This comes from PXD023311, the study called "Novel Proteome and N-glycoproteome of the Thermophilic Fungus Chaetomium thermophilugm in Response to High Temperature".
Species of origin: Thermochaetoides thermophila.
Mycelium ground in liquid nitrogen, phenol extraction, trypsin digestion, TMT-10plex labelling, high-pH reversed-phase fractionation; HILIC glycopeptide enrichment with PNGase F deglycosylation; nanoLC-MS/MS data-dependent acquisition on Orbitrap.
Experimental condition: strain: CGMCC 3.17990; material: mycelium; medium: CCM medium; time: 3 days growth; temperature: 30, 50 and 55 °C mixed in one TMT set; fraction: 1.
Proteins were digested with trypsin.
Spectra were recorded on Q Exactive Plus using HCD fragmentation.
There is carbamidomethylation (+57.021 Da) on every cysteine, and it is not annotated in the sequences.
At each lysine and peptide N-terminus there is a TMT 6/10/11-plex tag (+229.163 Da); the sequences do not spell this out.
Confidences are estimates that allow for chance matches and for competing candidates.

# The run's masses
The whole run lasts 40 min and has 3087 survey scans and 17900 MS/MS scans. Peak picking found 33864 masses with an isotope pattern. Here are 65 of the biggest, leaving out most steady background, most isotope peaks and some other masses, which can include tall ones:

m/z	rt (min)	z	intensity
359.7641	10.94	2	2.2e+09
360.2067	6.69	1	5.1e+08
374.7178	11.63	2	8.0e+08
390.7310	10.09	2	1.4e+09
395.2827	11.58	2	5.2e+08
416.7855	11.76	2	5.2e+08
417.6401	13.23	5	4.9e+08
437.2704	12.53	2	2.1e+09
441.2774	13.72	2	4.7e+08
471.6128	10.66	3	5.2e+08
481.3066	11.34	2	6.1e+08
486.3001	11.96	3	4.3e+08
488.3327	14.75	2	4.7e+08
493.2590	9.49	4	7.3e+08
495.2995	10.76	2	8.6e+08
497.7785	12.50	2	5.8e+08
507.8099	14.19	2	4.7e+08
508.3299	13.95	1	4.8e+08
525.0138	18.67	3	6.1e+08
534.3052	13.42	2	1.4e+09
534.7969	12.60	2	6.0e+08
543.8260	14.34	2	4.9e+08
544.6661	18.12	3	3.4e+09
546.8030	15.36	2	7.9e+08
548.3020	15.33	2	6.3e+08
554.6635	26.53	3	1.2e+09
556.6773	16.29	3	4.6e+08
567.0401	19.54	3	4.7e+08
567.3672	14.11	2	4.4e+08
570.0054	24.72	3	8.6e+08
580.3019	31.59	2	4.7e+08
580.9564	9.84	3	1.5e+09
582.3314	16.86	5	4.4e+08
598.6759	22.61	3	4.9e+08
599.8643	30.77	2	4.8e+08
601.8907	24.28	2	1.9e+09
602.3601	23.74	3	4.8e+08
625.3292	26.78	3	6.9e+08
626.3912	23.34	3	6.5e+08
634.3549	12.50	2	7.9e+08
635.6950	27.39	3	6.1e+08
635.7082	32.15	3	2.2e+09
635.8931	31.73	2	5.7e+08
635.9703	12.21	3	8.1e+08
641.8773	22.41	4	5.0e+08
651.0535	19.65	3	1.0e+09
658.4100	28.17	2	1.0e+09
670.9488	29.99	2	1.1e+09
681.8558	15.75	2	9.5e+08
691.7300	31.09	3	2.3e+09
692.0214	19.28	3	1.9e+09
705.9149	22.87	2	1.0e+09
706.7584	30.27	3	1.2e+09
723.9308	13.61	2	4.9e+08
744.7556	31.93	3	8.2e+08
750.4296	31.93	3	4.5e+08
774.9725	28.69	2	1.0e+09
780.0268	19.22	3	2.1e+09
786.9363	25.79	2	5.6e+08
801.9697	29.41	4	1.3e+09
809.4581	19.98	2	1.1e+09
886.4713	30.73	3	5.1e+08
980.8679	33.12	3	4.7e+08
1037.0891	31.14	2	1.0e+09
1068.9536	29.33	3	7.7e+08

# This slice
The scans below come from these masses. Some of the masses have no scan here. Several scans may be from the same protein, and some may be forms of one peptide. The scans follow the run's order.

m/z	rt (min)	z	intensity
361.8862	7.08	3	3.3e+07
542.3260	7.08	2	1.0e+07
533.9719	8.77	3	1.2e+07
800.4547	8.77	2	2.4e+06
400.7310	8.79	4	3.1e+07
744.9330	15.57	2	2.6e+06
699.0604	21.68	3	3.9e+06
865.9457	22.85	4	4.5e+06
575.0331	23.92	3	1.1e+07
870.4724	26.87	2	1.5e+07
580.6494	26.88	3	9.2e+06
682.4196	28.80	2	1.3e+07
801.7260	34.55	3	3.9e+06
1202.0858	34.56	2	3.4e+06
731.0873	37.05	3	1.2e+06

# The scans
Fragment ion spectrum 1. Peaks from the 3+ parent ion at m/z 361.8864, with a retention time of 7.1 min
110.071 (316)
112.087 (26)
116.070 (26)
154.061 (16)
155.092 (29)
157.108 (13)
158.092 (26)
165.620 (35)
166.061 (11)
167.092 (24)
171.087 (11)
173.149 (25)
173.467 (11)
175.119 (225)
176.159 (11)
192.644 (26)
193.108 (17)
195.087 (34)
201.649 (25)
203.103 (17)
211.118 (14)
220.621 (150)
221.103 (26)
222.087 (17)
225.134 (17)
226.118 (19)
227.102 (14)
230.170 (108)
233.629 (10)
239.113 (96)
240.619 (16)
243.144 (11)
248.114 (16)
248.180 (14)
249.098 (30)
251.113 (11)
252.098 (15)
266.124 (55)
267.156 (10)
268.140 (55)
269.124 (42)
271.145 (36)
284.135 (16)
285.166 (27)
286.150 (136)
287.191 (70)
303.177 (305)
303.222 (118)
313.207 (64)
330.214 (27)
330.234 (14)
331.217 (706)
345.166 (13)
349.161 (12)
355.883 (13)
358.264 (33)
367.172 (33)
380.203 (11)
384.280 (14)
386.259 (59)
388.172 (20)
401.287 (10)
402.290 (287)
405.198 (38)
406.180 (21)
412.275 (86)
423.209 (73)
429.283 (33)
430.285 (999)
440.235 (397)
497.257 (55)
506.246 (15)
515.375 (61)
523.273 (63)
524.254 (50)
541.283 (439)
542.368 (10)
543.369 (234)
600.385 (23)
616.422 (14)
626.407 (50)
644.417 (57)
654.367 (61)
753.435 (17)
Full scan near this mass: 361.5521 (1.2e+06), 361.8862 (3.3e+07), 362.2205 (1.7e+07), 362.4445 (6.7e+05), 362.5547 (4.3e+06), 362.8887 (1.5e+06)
Likeliest peptide: TVITHQR
Probability correct: 99%
Other candidates: none found
Protein: ER membrane protein complex subunit 1 (CTHT_0014680, G0S1S9, Chaetomium thermophilum)
Marked peaks: 430.285 b_2, 331.217 b_1, 541.283 y_4, 440.235 y_3, 110.071 immonium H, 303.177 y_2, 402.290 a_2, 543.369 b_3, 175.119 y_1, 220.621 y_3 2+, 286.150 y_2-NH3, 303.222 a_1, 230.170 whole tag, 239.113 internal TH, 412.275 b_2-H2O, 423.209 y_3-NH3, 523.273 y_4-H2O, 654.367 y_5, 515.375 a_3, 644.417 b_4, 266.124 internal HQ, 626.407 b_4-H2O, 524.254 y_4-NH3, 271.145 y_4 2+, 367.172 internal THQ, 285.166 y_2-H2O, 221.103 internal TH-H2O, 112.087 immonium R-NH3, 158.092 y_1-NH3, 753.435 y_6, 616.422 a_4, 211.118 internal TH-CO, 355.883 p-H2O 3+, 157.108 y_1-H2O, 349.161 internal THQ-H2O

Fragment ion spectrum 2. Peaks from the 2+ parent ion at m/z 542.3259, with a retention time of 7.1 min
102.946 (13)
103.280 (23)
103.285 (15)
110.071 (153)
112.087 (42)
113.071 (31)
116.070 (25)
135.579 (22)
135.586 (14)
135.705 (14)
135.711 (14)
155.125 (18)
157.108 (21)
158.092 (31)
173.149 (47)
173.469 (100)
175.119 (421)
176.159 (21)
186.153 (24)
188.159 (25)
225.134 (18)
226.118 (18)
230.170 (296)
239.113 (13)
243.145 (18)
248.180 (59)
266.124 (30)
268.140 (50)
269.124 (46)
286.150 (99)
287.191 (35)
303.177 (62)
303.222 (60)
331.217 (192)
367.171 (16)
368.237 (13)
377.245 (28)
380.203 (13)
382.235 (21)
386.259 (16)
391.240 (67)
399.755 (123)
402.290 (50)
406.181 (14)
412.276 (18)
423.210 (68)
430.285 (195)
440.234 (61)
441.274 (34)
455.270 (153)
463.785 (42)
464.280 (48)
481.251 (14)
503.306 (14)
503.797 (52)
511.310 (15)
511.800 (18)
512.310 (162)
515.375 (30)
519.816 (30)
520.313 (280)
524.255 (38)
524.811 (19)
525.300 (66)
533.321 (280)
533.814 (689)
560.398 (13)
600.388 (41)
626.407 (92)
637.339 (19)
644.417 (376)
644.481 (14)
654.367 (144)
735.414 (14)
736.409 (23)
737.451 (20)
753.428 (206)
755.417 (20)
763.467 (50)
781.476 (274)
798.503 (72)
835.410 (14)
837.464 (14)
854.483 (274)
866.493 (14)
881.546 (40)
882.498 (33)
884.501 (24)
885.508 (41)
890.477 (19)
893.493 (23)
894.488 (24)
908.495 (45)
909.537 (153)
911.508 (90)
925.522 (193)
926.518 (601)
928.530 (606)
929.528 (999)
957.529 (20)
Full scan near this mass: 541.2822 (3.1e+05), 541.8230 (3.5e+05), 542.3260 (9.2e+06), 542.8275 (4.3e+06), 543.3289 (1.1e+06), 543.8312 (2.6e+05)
Same neutral mass as scan 1, in a different charge state and at about the same time. Shared peaks include that scan's b_1, b_2, b_4, y_1, y_2, y_3, y_5 and y_6.
Likeliest peptide: TVITHQR
Probability correct: 95%
Other candidates: none found
Protein: ER membrane protein complex subunit 1 (CTHT_0014680, G0S1S9, Chaetomium thermophilum)
Marked peaks: 533.814 p-NH3 2+, 175.119 y_1, 644.417 b_4, 230.170 whole tag, 533.321 p-H2O 2+, 781.476 b_5, 753.428 y_6, 430.285 b_2, 331.217 b_1, 909.537 b_6, 110.071 immonium H, 455.270 b_6 2+, 654.367 y_5, 286.150 y_2-NH3, 626.407 b_4-H2O, 423.210 y_3-NH3, 391.240 b_5 2+, 303.177 y_2, 440.234 y_3, 303.222 a_1, 763.467 b_5-H2O, 402.290 a_2, 112.087 immonium R-NH3, 524.255 y_4-NH3, 158.092 y_1-NH3, 515.375 a_3, 266.124 internal HQ, 736.409 y_6-NH3, 157.108 y_1-H2O, 382.235 b_5-H2O 2+, 637.339 y_5-NH3, 412.276 b_2-H2O, 367.171 internal THQ, 239.113 internal TH

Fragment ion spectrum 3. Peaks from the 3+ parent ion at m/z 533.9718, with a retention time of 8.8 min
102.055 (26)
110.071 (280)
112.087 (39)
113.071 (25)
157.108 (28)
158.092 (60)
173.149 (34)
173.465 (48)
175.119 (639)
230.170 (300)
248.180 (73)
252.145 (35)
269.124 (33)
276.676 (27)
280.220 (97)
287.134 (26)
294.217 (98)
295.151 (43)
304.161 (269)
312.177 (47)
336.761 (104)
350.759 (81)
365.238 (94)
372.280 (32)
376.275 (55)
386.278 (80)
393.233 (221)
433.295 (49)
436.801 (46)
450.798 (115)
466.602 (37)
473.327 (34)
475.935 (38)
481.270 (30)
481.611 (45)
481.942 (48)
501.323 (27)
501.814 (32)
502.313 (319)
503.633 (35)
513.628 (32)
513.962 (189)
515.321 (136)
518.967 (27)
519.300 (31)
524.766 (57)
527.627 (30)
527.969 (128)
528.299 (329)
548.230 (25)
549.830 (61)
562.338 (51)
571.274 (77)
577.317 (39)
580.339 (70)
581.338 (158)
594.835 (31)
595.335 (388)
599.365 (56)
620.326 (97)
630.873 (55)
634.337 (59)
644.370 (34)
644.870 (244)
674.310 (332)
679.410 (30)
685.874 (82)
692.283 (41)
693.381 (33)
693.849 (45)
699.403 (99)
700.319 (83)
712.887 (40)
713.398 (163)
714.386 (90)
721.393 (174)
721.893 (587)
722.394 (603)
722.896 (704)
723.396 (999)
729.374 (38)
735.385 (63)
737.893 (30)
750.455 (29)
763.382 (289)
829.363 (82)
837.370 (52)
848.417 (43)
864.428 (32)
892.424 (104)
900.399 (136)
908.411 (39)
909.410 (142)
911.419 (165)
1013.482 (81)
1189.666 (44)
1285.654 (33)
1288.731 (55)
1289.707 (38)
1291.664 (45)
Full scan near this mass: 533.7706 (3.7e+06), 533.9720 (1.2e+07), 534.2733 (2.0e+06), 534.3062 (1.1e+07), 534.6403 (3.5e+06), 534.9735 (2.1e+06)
Likeliest peptide: KIAEECVHR
Probability correct: 99%
Other candidates: none found
Protein: D-lactate dehydrogenase (cytochrome) (CTHT_0073400, G0SHU4, Chaetomium thermophilum)
Marked peaks: 175.119 y_1, 595.335 b_6 2+, 528.299 p-NH3 3+, 230.170 whole tag, 110.071 immonium H, 644.870 b_7 2+, 393.233 y_3-H2O, 713.398 b_8 2+, 900.399 y_7, 515.321 b_5 2+, 527.969 p-H2O 3+, 450.798 b_4 2+, 294.217 b_1 2+, 700.319 y_5, 829.363 y_6, 350.759 b_2 2+, 1013.482 y_8, 386.278 b_3 2+, 571.274 y_4, 158.092 y_1-NH3, 1288.731 b_7, 312.177 y_2, 1189.666 b_6, 295.151 y_2-NH3, 112.087 immonium R-NH3, 157.108 y_1-H2O, 102.055 immonium E
Likely also present: YPSGEER, charge 2, m/z 533.77; its peaks: 304.161 y_2, 577.317 b_3, 634.337 b_4, 674.310 y_6, 763.382 b_5, 892.424 b_6

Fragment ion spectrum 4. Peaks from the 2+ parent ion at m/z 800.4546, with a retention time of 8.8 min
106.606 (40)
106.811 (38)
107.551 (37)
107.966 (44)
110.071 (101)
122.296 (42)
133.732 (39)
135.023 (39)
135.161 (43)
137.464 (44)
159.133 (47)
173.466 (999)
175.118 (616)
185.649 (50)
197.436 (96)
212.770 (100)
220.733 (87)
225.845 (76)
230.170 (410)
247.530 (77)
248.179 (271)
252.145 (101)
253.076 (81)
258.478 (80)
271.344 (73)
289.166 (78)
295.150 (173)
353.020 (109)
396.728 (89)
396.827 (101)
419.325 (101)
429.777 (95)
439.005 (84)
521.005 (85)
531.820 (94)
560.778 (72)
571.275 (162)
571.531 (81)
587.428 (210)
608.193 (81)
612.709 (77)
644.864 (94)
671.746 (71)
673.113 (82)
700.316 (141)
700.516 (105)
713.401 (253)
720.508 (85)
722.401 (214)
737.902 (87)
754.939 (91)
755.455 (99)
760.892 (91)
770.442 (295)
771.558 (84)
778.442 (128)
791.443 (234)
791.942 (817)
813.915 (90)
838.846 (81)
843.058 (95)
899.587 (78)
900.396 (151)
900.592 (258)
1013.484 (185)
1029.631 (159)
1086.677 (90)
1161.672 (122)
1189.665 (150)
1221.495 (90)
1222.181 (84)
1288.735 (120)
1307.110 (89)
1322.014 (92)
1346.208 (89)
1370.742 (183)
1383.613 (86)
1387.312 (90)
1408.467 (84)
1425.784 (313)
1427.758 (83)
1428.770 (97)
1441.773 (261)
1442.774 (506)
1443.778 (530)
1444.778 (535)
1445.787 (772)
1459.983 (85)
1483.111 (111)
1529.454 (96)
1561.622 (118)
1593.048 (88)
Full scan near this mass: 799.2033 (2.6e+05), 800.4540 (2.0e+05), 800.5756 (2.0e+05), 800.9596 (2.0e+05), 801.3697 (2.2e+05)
The same neutral mass as scan 3, at another charge and at about the same time. Shared peaks include that scan's b_7, b_7 2+, b_8 2+, y_1, y_4, y_5, y_7 and y_8.
Likeliest peptide: KIAEECVHR
Probability correct: 99%
Other candidates: none found
Protein: D-lactate dehydrogenase (cytochrome) (CTHT_0073400, G0SHU4, Chaetomium thermophilum)
Marked peaks: 791.942 p-NH3 2+, 175.118 y_1, 230.170 whole tag, 1425.784 b_8, 900.592 b_4, 713.401 b_8 2+, 791.443 p-H2O 2+, 587.428 b_1, 1013.484 y_8, 295.150 y_2-NH3, 571.275 y_4, 1029.631 b_5, 900.396 y_7, 1189.665 b_6, 700.316 y_5, 1161.672 a_6, 1288.735 b_7, 700.516 b_2, 110.071 immonium H, 644.864 b_7 2+, 771.558 b_3

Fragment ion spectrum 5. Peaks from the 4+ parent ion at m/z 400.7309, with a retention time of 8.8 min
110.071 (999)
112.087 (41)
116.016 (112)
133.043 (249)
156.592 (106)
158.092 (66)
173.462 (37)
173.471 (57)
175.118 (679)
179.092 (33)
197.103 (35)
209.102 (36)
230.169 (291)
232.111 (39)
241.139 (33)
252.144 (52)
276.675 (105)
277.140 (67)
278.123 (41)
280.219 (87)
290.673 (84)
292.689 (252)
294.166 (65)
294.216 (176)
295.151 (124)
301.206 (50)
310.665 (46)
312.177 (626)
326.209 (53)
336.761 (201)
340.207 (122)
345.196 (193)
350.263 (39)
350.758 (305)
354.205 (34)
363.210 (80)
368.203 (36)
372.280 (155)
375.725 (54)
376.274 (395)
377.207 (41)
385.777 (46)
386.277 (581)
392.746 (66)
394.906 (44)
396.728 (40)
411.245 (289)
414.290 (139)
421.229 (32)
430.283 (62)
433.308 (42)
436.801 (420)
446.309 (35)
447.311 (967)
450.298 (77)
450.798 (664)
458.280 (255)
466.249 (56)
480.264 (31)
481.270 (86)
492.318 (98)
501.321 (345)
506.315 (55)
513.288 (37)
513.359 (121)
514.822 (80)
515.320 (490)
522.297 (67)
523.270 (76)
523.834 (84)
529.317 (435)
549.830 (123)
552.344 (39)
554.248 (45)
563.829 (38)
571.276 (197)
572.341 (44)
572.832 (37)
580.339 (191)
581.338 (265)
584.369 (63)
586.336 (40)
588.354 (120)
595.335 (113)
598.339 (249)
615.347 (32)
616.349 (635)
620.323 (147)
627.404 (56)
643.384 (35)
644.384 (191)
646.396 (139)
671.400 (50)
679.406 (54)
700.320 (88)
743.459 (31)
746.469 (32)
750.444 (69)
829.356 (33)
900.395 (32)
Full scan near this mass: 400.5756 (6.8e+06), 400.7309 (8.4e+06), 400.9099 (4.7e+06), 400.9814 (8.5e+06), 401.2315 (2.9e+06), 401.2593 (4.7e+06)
Same neutral mass as scan 4, in a different charge state and at about the same time. Shared peaks include scan 4's y_1, y_4, y_5 and y_7.
Likeliest peptide: KIAEECVHR
Probability correct: 99%
Other candidates: none found
Protein: D-lactate dehydrogenase (cytochrome) (CTHT_0073400, G0SHU4, Chaetomium thermophilum)
Marked peaks: 110.071 immonium H, 175.118 y_1, 450.798 b_4 2+, 312.177 y_2, 386.277 b_3 2+, 515.320 b_5 2+, 350.758 b_2 2+, 230.169 whole tag, 411.245 y_3, 133.043 immonium C(cam), 571.276 y_4, 294.216 b_1 2+, 295.151 y_2-NH3, 595.335 b_6 2+, 156.592 y_2 2+, 700.320 y_5, 158.092 y_1-NH3, 294.166 y_2-H2O, 506.315 b_5-H2O 2+, 554.248 y_4-NH3, 112.087 immonium R-NH3, 829.356 y_6, 900.395 y_7
Likely also present: DIASHAK, charge 3, m/z 400.58; its peaks: 376.274 y_1, 447.311 y_2, 458.280 b_2, 529.317 b_3, 584.369 y_3, 616.349 b_4, 671.400 y_4

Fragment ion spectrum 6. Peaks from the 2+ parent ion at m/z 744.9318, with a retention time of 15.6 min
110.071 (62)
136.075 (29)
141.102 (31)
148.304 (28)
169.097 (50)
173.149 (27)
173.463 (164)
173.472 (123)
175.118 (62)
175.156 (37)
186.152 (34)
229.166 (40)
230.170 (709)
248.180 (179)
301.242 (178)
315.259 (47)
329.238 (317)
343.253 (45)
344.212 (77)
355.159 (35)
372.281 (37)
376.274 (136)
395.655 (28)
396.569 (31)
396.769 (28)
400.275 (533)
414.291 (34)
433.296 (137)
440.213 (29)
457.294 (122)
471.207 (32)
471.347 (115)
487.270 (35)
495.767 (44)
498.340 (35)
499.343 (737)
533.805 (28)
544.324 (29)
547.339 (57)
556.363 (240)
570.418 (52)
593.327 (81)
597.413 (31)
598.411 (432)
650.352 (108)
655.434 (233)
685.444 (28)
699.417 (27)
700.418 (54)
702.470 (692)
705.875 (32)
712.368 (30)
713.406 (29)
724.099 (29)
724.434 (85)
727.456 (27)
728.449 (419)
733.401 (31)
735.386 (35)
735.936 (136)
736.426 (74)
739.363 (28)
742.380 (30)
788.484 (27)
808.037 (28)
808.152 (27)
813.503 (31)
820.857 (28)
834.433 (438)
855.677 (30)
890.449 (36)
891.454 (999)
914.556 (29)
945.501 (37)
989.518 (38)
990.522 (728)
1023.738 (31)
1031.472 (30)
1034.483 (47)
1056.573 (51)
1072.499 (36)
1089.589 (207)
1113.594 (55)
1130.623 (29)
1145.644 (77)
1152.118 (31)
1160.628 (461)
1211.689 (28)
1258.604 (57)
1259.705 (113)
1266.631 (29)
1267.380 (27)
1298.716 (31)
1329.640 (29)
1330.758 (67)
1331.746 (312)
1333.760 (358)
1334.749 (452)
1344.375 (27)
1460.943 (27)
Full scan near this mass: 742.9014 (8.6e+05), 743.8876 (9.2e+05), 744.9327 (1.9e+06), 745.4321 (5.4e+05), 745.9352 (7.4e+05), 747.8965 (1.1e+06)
Likeliest peptide: VAVVGPSGCGK
Probability correct: 99%
Other candidates: none found
Protein: Iron-sulfur clusters transporter ATM1, mitochondrial (CTHT_0050000, G0SBE6, Chaetomium thermophilum)
Marked peaks: 891.454 y_7, 499.343 b_3, 990.522 y_8, 230.170 whole tag, 400.275 b_2, 1160.628 y_10, 834.433 y_6, 598.411 b_4, 329.238 b_1, 655.434 b_5, 1089.589 y_9, 301.242 a_1, 433.296 y_2, 376.274 y_1, 471.347 a_3, 650.352 y_4, 593.327 y_3, 736.426 p-NH3 2+, 1113.594 b_10, 570.418 a_4, 1056.573 b_9, 495.767 y_8 2+, 372.281 a_2
Likely also present: LAQSAIQGNK, charge 2, m/z 744.45; its peaks: 414.291 b_2, 547.339 y_3, 700.418 b_5, 788.484 y_5, 813.503 b_6, 1145.644 y_9

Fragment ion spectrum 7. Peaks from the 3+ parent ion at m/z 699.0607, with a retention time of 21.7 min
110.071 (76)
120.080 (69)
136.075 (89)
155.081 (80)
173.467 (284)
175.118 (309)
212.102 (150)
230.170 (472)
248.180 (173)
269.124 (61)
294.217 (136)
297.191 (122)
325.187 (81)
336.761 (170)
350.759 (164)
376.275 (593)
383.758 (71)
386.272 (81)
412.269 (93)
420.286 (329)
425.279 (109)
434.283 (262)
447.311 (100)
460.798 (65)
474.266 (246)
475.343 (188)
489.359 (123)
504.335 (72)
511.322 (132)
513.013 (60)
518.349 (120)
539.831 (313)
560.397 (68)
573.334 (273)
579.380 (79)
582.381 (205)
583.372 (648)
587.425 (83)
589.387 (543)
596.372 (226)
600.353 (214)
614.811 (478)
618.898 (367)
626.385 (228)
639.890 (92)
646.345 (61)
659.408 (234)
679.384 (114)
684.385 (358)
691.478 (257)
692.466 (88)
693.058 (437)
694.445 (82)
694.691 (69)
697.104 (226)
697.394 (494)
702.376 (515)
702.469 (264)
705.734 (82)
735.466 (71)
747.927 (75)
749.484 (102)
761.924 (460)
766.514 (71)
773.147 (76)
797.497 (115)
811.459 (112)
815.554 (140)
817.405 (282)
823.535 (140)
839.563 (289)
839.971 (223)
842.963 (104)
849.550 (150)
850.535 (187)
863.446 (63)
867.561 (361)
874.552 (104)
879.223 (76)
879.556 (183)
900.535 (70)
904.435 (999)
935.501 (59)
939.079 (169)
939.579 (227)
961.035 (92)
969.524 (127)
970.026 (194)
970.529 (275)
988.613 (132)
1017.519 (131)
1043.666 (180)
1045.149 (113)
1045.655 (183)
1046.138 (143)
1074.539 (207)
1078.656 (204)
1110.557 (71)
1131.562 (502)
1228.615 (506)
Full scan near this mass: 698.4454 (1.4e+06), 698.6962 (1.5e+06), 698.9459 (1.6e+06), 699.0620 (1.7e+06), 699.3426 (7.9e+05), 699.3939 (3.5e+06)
Likeliest peptide: RPLLGTPGGISDEVGLER
Probability correct: 99%
Other candidates: none found
Protein: Uncharacterized protein (CTHT_0067380, G0SGS4, Chaetomium thermophilum)
Marked peaks: 904.435 y_8, 702.376 y_6, 1228.615 y_12, 1131.562 y_11, 614.811 y_12 2+, 230.170 whole tag, 761.924 b_13 2+, 693.058 p-H2O 3+, 867.561 b_6, 539.831 b_9 2+, 175.118 y_1, 839.563 a_6, 817.405 y_7, 573.334 y_5, 434.283 b_6 2+, 691.478 b_4-H2O, 474.266 y_4, 596.372 b_10 2+, 839.971 b_15 2+, 1074.539 y_10, 1078.656 b_9, 850.535 b_6-NH3, 849.550 b_6-H2O, 212.102 internal PGG, 511.322 b_8 2+, 1017.519 y_9, 811.459 b_14 2+, 425.279 b_6-H2O 2+, 749.484 b_5-NH3, 639.890 b_11 2+, 961.035 b_17 2+, 692.466 b_4-NH3, 325.187 internal PGGI, 386.272 b_1, 155.081 internal PG, 579.380 b_3-NH3, 383.758 b_5 2+, 766.514 b_5

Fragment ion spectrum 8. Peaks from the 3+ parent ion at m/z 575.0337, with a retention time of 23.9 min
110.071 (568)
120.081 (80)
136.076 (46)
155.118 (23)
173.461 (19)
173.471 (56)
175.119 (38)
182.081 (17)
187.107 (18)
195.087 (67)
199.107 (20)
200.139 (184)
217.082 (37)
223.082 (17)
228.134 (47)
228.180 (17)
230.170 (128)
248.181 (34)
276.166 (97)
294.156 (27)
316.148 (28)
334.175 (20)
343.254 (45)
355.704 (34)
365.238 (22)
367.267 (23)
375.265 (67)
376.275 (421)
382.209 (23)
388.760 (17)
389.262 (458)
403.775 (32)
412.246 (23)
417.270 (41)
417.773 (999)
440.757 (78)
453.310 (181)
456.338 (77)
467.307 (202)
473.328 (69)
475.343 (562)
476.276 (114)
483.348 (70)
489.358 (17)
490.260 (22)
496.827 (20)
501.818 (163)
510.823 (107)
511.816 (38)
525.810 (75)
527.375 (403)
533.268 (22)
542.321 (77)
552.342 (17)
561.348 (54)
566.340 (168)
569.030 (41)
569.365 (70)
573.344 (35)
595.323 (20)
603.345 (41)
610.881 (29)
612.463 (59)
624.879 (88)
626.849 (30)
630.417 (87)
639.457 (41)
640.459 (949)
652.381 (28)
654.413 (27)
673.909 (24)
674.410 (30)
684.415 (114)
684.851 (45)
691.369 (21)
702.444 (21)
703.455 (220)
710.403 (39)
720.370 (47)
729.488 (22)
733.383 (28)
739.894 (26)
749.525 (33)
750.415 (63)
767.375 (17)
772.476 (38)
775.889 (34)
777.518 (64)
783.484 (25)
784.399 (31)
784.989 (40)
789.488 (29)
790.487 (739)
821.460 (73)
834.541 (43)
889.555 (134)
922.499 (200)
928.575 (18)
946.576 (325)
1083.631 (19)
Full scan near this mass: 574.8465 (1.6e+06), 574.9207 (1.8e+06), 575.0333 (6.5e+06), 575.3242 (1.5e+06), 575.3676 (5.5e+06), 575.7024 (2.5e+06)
Likeliest peptide: LIALHGVSEVVK
Probability correct: 99%
Other candidates: none found
Protein: ER membrane protein complex subunit 1 (CTHT_0014680, G0S1S9, Chaetomium thermophilum)
Marked peaks: 417.773 b_6 2+, 640.459 b_4, 790.487 y_5, 110.071 immonium H, 475.343 y_2, 389.262 b_5 2+, 376.275 y_1, 527.375 b_3, 946.576 y_7, 703.455 y_4, 467.307 b_7 2+, 566.340 b_9-H2O 2+, 501.818 b_8-H2O 2+, 889.555 y_6, 230.170 whole tag, 510.823 b_8 2+, 624.879 b_10 2+, 456.338 b_2, 542.321 y_8 2+, 569.365 p-H2O 3+ isotope, 195.087 internal HG, 777.518 b_5, 612.463 a_4, 343.254 b_1, 834.541 b_6, 569.030 p-H2O 3+, 772.476 y_5-H2O, 217.082 internal SE, 749.525 a_5, 674.410 b_11 2+, 316.148 internal VSE, 294.156 internal HGV, 1083.631 y_8, 187.107 internal VS

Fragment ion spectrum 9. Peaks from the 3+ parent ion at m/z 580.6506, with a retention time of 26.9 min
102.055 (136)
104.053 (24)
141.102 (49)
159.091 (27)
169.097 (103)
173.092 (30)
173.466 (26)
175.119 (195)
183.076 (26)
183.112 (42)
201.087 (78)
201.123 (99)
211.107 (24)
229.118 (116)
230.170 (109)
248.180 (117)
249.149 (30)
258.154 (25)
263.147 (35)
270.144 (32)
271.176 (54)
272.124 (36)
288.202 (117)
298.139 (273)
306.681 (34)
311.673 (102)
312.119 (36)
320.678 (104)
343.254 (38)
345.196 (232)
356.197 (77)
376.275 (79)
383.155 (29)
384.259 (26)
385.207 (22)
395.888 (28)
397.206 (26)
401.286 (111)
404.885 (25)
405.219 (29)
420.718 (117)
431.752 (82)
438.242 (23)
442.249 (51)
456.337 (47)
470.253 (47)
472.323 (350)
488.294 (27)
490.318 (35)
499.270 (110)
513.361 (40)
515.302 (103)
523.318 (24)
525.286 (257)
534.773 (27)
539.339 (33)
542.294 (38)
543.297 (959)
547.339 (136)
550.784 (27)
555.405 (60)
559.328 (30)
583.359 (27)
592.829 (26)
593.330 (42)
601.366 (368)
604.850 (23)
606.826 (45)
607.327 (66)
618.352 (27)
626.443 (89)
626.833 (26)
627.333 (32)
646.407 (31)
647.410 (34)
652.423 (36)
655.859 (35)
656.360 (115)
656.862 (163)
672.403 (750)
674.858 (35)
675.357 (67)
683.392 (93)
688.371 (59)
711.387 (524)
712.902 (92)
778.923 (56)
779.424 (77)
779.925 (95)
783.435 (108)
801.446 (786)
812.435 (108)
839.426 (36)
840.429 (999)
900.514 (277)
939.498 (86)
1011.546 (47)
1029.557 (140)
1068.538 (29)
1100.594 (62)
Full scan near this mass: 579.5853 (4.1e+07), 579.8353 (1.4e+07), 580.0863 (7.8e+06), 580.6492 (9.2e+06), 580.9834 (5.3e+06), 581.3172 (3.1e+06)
Likeliest peptide: DPTPAEVEAEALIR
Probability correct: 99%
Other candidates: none found
Protein: ER membrane protein complex subunit 1 (CTHT_0014680, G0S1S9, Chaetomium thermophilum)
Marked peaks: 840.429 b_6, 543.297 b_3, 801.446 y_7, 672.403 y_6, 711.387 b_5, 601.366 y_5, 472.323 y_4, 900.514 y_8, 298.139 internal PAE, 525.286 b_3-H2O, 345.196 b_1, 175.119 y_1, 1029.557 y_9, 102.055 immonium E, 288.202 y_2, 229.118 internal EV, 401.286 y_3, 230.170 whole tag, 812.435 a_6, 783.435 y_7-H2O, 169.097 internal PA, 515.302 a_3, 201.123 internal EV-CO, 683.392 a_5, 939.498 b_7, 201.087 internal AE, 1100.594 y_10, 271.176 y_2-NH3, 442.249 b_2, 141.102 internal PA-CO, 1011.546 y_9-H2O, 272.124 internal AEA, 270.144 internal TPA, 173.092 internal AE-CO, 1068.538 b_8, 583.359 y_5-H2O, 183.076 internal AE-H2O, 397.206 internal PAEV, 384.259 y_3-NH3, 211.107 internal EV-H2O, 385.207 internal AEAL

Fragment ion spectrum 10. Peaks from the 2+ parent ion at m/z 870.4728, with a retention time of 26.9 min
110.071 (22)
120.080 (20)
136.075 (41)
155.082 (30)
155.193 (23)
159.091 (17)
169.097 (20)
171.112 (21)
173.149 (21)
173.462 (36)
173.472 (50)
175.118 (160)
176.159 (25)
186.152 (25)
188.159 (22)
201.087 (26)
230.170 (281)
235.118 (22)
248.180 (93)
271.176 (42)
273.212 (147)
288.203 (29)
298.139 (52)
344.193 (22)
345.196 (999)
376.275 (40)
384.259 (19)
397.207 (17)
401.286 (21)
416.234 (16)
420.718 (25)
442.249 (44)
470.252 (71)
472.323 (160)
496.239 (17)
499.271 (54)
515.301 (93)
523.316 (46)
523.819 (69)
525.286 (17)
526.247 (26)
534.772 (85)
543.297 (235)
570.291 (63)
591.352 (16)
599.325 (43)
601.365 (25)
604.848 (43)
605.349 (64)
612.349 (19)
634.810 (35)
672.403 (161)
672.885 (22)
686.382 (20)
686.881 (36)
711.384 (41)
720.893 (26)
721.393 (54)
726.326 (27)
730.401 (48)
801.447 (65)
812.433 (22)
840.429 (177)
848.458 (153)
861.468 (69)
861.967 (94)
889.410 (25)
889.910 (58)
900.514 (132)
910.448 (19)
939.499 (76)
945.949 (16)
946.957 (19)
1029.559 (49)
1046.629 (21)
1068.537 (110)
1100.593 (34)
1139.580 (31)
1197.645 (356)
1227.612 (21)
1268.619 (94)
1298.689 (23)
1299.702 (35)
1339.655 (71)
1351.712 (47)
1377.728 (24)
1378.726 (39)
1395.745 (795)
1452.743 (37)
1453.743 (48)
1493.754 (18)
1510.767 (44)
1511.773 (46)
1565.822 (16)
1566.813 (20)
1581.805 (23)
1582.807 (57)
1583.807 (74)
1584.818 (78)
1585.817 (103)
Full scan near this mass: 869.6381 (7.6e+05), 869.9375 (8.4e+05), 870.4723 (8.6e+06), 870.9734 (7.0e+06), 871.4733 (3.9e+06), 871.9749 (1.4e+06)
The same neutral mass as scan 9, in a different charge state and at about the same time. Recurring here: that scan's y_3, y_4, y_5, y_6, y_7, y_8, y_9 and y_10.
Likeliest peptide: DPTPAEVEAEALIR
Probability correct: 99%
Other candidates: none found
Protein: ER membrane protein complex subunit 1 (CTHT_0014680, G0S1S9, Chaetomium thermophilum)
Marked peaks: 345.196 b_1, 1395.745 y_13, 1197.645 y_11, 230.170 whole tag, 543.297 b_3, 840.429 b_6, 672.403 y_6, 175.118 y_1, 472.323 y_4, 900.514 y_8, 1068.537 b_8, 1268.619 b_10, 861.967 p-H2O 2+ isotope, 515.301 a_3, 939.499 b_7, 1339.655 b_11, 861.468 p-H2O 2+, 801.447 y_7, 298.139 internal PAE, 1029.559 y_9, 1453.743 b_12 isotope, 442.249 b_2, 599.325 y_11 2+, 271.176 y_2-NH3, 711.384 b_5, 1378.726 y_13-NH3, 1452.743 b_12, 1299.702 y_12 isotope, 1100.593 y_10, 1139.580 b_9, 288.203 y_2, 526.247 internal PAEVE, 201.087 internal AE, 601.365 y_5, 1377.728 y_13-H2O, 1298.689 y_12, 812.433 a_6, 401.286 y_3, 169.097 internal PA, 1566.813 b_13 isotope, 384.259 y_3-NH3, 525.286 b_3-H2O, 397.207 internal PAEV, 496.239 internal PTPAE, 1565.822 b_13

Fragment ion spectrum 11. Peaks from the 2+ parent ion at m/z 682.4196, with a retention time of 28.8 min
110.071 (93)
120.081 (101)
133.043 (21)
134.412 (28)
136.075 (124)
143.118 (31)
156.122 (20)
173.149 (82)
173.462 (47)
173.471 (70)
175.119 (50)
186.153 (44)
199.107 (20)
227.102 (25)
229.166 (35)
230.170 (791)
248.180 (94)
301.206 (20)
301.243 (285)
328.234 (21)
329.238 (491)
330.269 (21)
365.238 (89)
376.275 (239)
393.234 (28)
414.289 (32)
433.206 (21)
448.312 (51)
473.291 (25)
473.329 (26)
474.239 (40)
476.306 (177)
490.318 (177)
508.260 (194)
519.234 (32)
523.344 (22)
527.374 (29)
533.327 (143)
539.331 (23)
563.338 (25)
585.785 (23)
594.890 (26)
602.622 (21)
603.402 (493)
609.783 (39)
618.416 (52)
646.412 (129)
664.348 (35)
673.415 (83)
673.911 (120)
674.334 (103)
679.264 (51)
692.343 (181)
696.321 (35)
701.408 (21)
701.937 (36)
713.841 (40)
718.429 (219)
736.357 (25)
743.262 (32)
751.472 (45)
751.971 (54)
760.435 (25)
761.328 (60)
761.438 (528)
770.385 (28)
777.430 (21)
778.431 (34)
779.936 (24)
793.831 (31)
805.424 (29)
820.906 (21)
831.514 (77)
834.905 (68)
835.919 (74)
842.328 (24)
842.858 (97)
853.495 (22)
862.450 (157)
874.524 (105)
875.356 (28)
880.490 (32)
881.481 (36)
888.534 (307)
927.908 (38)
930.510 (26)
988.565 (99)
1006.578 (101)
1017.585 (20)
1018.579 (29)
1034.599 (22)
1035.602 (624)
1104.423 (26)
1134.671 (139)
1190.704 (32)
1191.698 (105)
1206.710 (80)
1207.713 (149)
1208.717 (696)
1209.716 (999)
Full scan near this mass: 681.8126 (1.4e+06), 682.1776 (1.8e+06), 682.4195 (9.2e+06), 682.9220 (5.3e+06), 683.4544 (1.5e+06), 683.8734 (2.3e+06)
Likeliest peptide: VFGLDLNK
Probability correct: 99%
Other candidates: none found
Protein: Reverse transcriptase domain-containing protein (CTHT_0008870, G0S062, Chaetomium thermophilum)
Marked peaks: 230.170 whole tag, 1035.602 y_7, 761.438 b_5, 603.402 y_3, 329.238 b_1, 888.534 y_6, 301.243 a_1, 376.275 y_1, 718.429 y_4, 490.318 y_2, 476.306 b_2, 533.327 b_3, 646.412 b_4, 673.911 p-NH3 2+, 874.524 b_6, 120.081 immonium F, 988.565 b_7, 673.415 p-H2O 2+, 831.514 y_5, 618.416 a_4, 448.312 a_2, 1018.579 y_7-NH3, 473.291 y_2-NH3, 433.206 internal FGLD, 701.408 y_4-NH3, 1017.585 y_7-H2O

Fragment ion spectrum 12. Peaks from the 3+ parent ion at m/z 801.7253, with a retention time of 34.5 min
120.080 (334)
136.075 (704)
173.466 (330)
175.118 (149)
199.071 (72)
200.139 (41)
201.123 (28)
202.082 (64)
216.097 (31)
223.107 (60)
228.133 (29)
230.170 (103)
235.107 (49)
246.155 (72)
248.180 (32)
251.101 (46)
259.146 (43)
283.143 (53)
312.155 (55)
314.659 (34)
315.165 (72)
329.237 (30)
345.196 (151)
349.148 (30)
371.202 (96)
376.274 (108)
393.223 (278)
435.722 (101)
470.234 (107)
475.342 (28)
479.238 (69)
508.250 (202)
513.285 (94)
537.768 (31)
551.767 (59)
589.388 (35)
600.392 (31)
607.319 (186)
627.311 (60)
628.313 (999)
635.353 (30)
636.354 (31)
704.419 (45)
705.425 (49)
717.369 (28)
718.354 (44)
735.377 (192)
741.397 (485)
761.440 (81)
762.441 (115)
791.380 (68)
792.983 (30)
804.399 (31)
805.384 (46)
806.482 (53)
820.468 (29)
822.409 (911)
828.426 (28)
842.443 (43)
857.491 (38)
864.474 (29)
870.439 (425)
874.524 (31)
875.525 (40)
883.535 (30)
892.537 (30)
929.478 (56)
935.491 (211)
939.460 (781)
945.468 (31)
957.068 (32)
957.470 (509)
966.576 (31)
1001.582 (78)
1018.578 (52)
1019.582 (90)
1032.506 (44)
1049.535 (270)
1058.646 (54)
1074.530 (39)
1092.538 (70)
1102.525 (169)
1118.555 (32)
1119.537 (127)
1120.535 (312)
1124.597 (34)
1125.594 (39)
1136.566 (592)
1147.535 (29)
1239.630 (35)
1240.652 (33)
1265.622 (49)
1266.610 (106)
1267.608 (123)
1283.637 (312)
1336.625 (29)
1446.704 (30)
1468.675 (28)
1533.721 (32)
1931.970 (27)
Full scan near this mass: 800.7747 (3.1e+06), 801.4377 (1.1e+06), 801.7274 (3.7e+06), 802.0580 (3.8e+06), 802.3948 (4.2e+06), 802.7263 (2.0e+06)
Likeliest peptide: DPADIESYFSNLSQVDFAR
Probability correct: 99%
Other candidates: none found
Protein: Large ribosomal subunit protein uL10 (CTHT_0025680, G0S616, Chaetomium thermophilum)
Marked peaks: 628.313 b_4, 822.409 y_7, 939.460 b_7-H2O, 136.075 immonium Y, 1136.566 y_10, 957.470 b_7, 741.397 b_5, 870.439 b_6, 120.080 immonium F, 1283.637 y_11, 1120.535 b_8, 393.223 y_3, 1049.535 y_9, 935.491 y_8, 508.250 y_4, 735.377 y_6, 607.319 y_5, 1102.525 b_8-H2O, 345.196 b_1, 175.118 y_1, 1119.537 y_10-NH3, 1267.608 b_9, 1266.610 y_11-NH3, 230.170 whole tag, 513.285 b_3, 315.165 internal SNL, 246.155 y_2, 1092.538 a_8, 202.082 internal SN, 223.107 internal SY-CO, 929.478 a_7, 1265.622 y_11-H2O, 235.107 internal FS, 805.384 y_7-NH3, 251.101 internal SY, 718.354 y_6-NH3, 1032.506 y_9-NH3, 842.443 a_6, 200.139 internal NL-CO, 1533.721 y_13, 1118.555 y_10-H2O, 216.097 internal SQ, 804.399 y_7-H2O, 349.148 internal FSN, 1446.704 y_12, 1336.625 b_10-H2O, 228.133 internal NL, 201.123 internal LS, 1468.675 b_11, 717.369 y_6-H2O

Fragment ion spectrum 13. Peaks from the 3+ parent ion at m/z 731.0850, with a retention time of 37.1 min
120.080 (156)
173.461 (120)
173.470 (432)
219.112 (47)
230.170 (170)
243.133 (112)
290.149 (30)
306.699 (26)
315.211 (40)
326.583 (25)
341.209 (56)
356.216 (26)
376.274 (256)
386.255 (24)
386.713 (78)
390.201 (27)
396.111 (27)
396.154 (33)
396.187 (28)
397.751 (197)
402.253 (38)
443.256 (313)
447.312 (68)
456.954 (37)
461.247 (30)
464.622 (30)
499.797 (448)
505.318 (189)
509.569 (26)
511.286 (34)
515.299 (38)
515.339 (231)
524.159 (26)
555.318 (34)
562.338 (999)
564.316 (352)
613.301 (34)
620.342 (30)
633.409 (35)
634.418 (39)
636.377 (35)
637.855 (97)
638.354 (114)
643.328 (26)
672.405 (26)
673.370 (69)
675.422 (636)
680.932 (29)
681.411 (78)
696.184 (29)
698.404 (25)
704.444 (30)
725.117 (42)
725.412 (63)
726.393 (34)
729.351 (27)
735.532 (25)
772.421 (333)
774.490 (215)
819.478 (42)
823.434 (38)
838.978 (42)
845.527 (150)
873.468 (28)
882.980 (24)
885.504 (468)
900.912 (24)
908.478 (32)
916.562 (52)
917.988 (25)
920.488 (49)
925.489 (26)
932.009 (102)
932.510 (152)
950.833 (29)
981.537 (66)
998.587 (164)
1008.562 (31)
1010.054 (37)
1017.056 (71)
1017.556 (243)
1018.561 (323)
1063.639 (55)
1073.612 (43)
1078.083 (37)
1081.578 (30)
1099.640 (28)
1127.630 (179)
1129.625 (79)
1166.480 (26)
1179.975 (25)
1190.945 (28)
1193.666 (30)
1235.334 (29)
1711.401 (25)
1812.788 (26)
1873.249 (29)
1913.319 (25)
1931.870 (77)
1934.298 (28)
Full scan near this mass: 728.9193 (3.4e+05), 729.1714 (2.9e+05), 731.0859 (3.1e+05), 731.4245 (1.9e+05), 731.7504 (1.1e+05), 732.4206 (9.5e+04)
Likeliest peptide: ATLPCLLEFAAVIGEK selected as M+1
Probability correct: 90%
Other candidates: none found
Protein: Uncharacterized protein (CTHT_0067380, G0SGS4, Chaetomium thermophilum)
Marked peaks: 562.338 y_3, 675.422 y_4, 885.504 b_6, 772.421 b_5, 376.274 y_1, 515.339 b_3, 774.490 y_5, 505.318 y_2, 1127.630 b_8, 230.170 whole tag, 998.587 b_7, 120.080 immonium F, 845.527 y_6, 243.133 internal LE, 1063.639 y_8, 916.562 y_7, 219.112 internal FA, 402.253 b_2, 613.301 internal PCLLE, 290.149 internal FAA, 1099.640 a_8, 390.201 internal LEF, 356.216 internal LLE

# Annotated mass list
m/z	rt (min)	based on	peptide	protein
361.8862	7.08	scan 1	TVITHQR	ER membrane protein complex subunit 1 (G0S1S9)
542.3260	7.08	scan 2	TVITHQR	ER membrane protein complex subunit 1 (G0S1S9)
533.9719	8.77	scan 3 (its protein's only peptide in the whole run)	KIAEECVHR	D-lactate dehydrogenase (cytochrome) (G0SHU4) (rests on one peptide)
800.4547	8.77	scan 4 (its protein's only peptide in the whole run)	KIAEECVHR	D-lactate dehydrogenase (cytochrome) (G0SHU4) (rests on one peptide)
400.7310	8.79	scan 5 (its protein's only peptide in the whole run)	KIAEECVHR	D-lactate dehydrogenase (cytochrome) (G0SHU4) (rests on one peptide)
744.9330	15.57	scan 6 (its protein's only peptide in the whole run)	VAVVGPSGCGK	Iron-sulfur clusters transporter ATM1, mitochondrial (G0SBE6) (rests on one peptide)
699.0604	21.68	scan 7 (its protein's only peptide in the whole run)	RPLLGTPGGISDEVGLER	Uncharacterized protein (G0SGS4) (rests on one peptide)
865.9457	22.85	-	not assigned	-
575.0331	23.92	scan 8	LIALHGVSEVVK	ER membrane protein complex subunit 1 (G0S1S9)
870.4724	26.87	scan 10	DPTPAEVEAEALIR	ER membrane protein complex subunit 1 (G0S1S9)
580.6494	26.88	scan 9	DPTPAEVEAEALIR	ER membrane protein complex subunit 1 (G0S1S9)
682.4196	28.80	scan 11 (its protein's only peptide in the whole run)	VFGLDLNK	Reverse transcriptase domain-containing protein (G0S062) (rests on one peptide)
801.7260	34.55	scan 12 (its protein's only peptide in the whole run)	DPADIESYFSNLSQVDFAR	CTHT_0025680 (rests on one peptide)
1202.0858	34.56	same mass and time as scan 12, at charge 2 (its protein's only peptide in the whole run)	DPADIESYFSNLSQVDFAR	CTHT_0025680 (rests on one peptide)
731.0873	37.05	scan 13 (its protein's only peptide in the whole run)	ATLPCLLEFAAVIGEK selected as M+1	Uncharacterized protein (G0SGS4) (rests on one peptide)

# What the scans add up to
- Scans 1, 2, 8, 9 and 10: 3 peptides of ER membrane protein complex subunit 1 (CTHT_0014680, G0S1S9, Chaetomium thermophilum). These scans cover residues 947-958, 1454-1467 and 1478-1484 of its 1567 residues.
- Scans 7 and 13: 2 peptides of Uncharacterized protein (CTHT_0067380, G0SGS4, Chaetomium thermophilum). These scans cover residues 1407-1422 and 1821-1838 of its 1891 residues.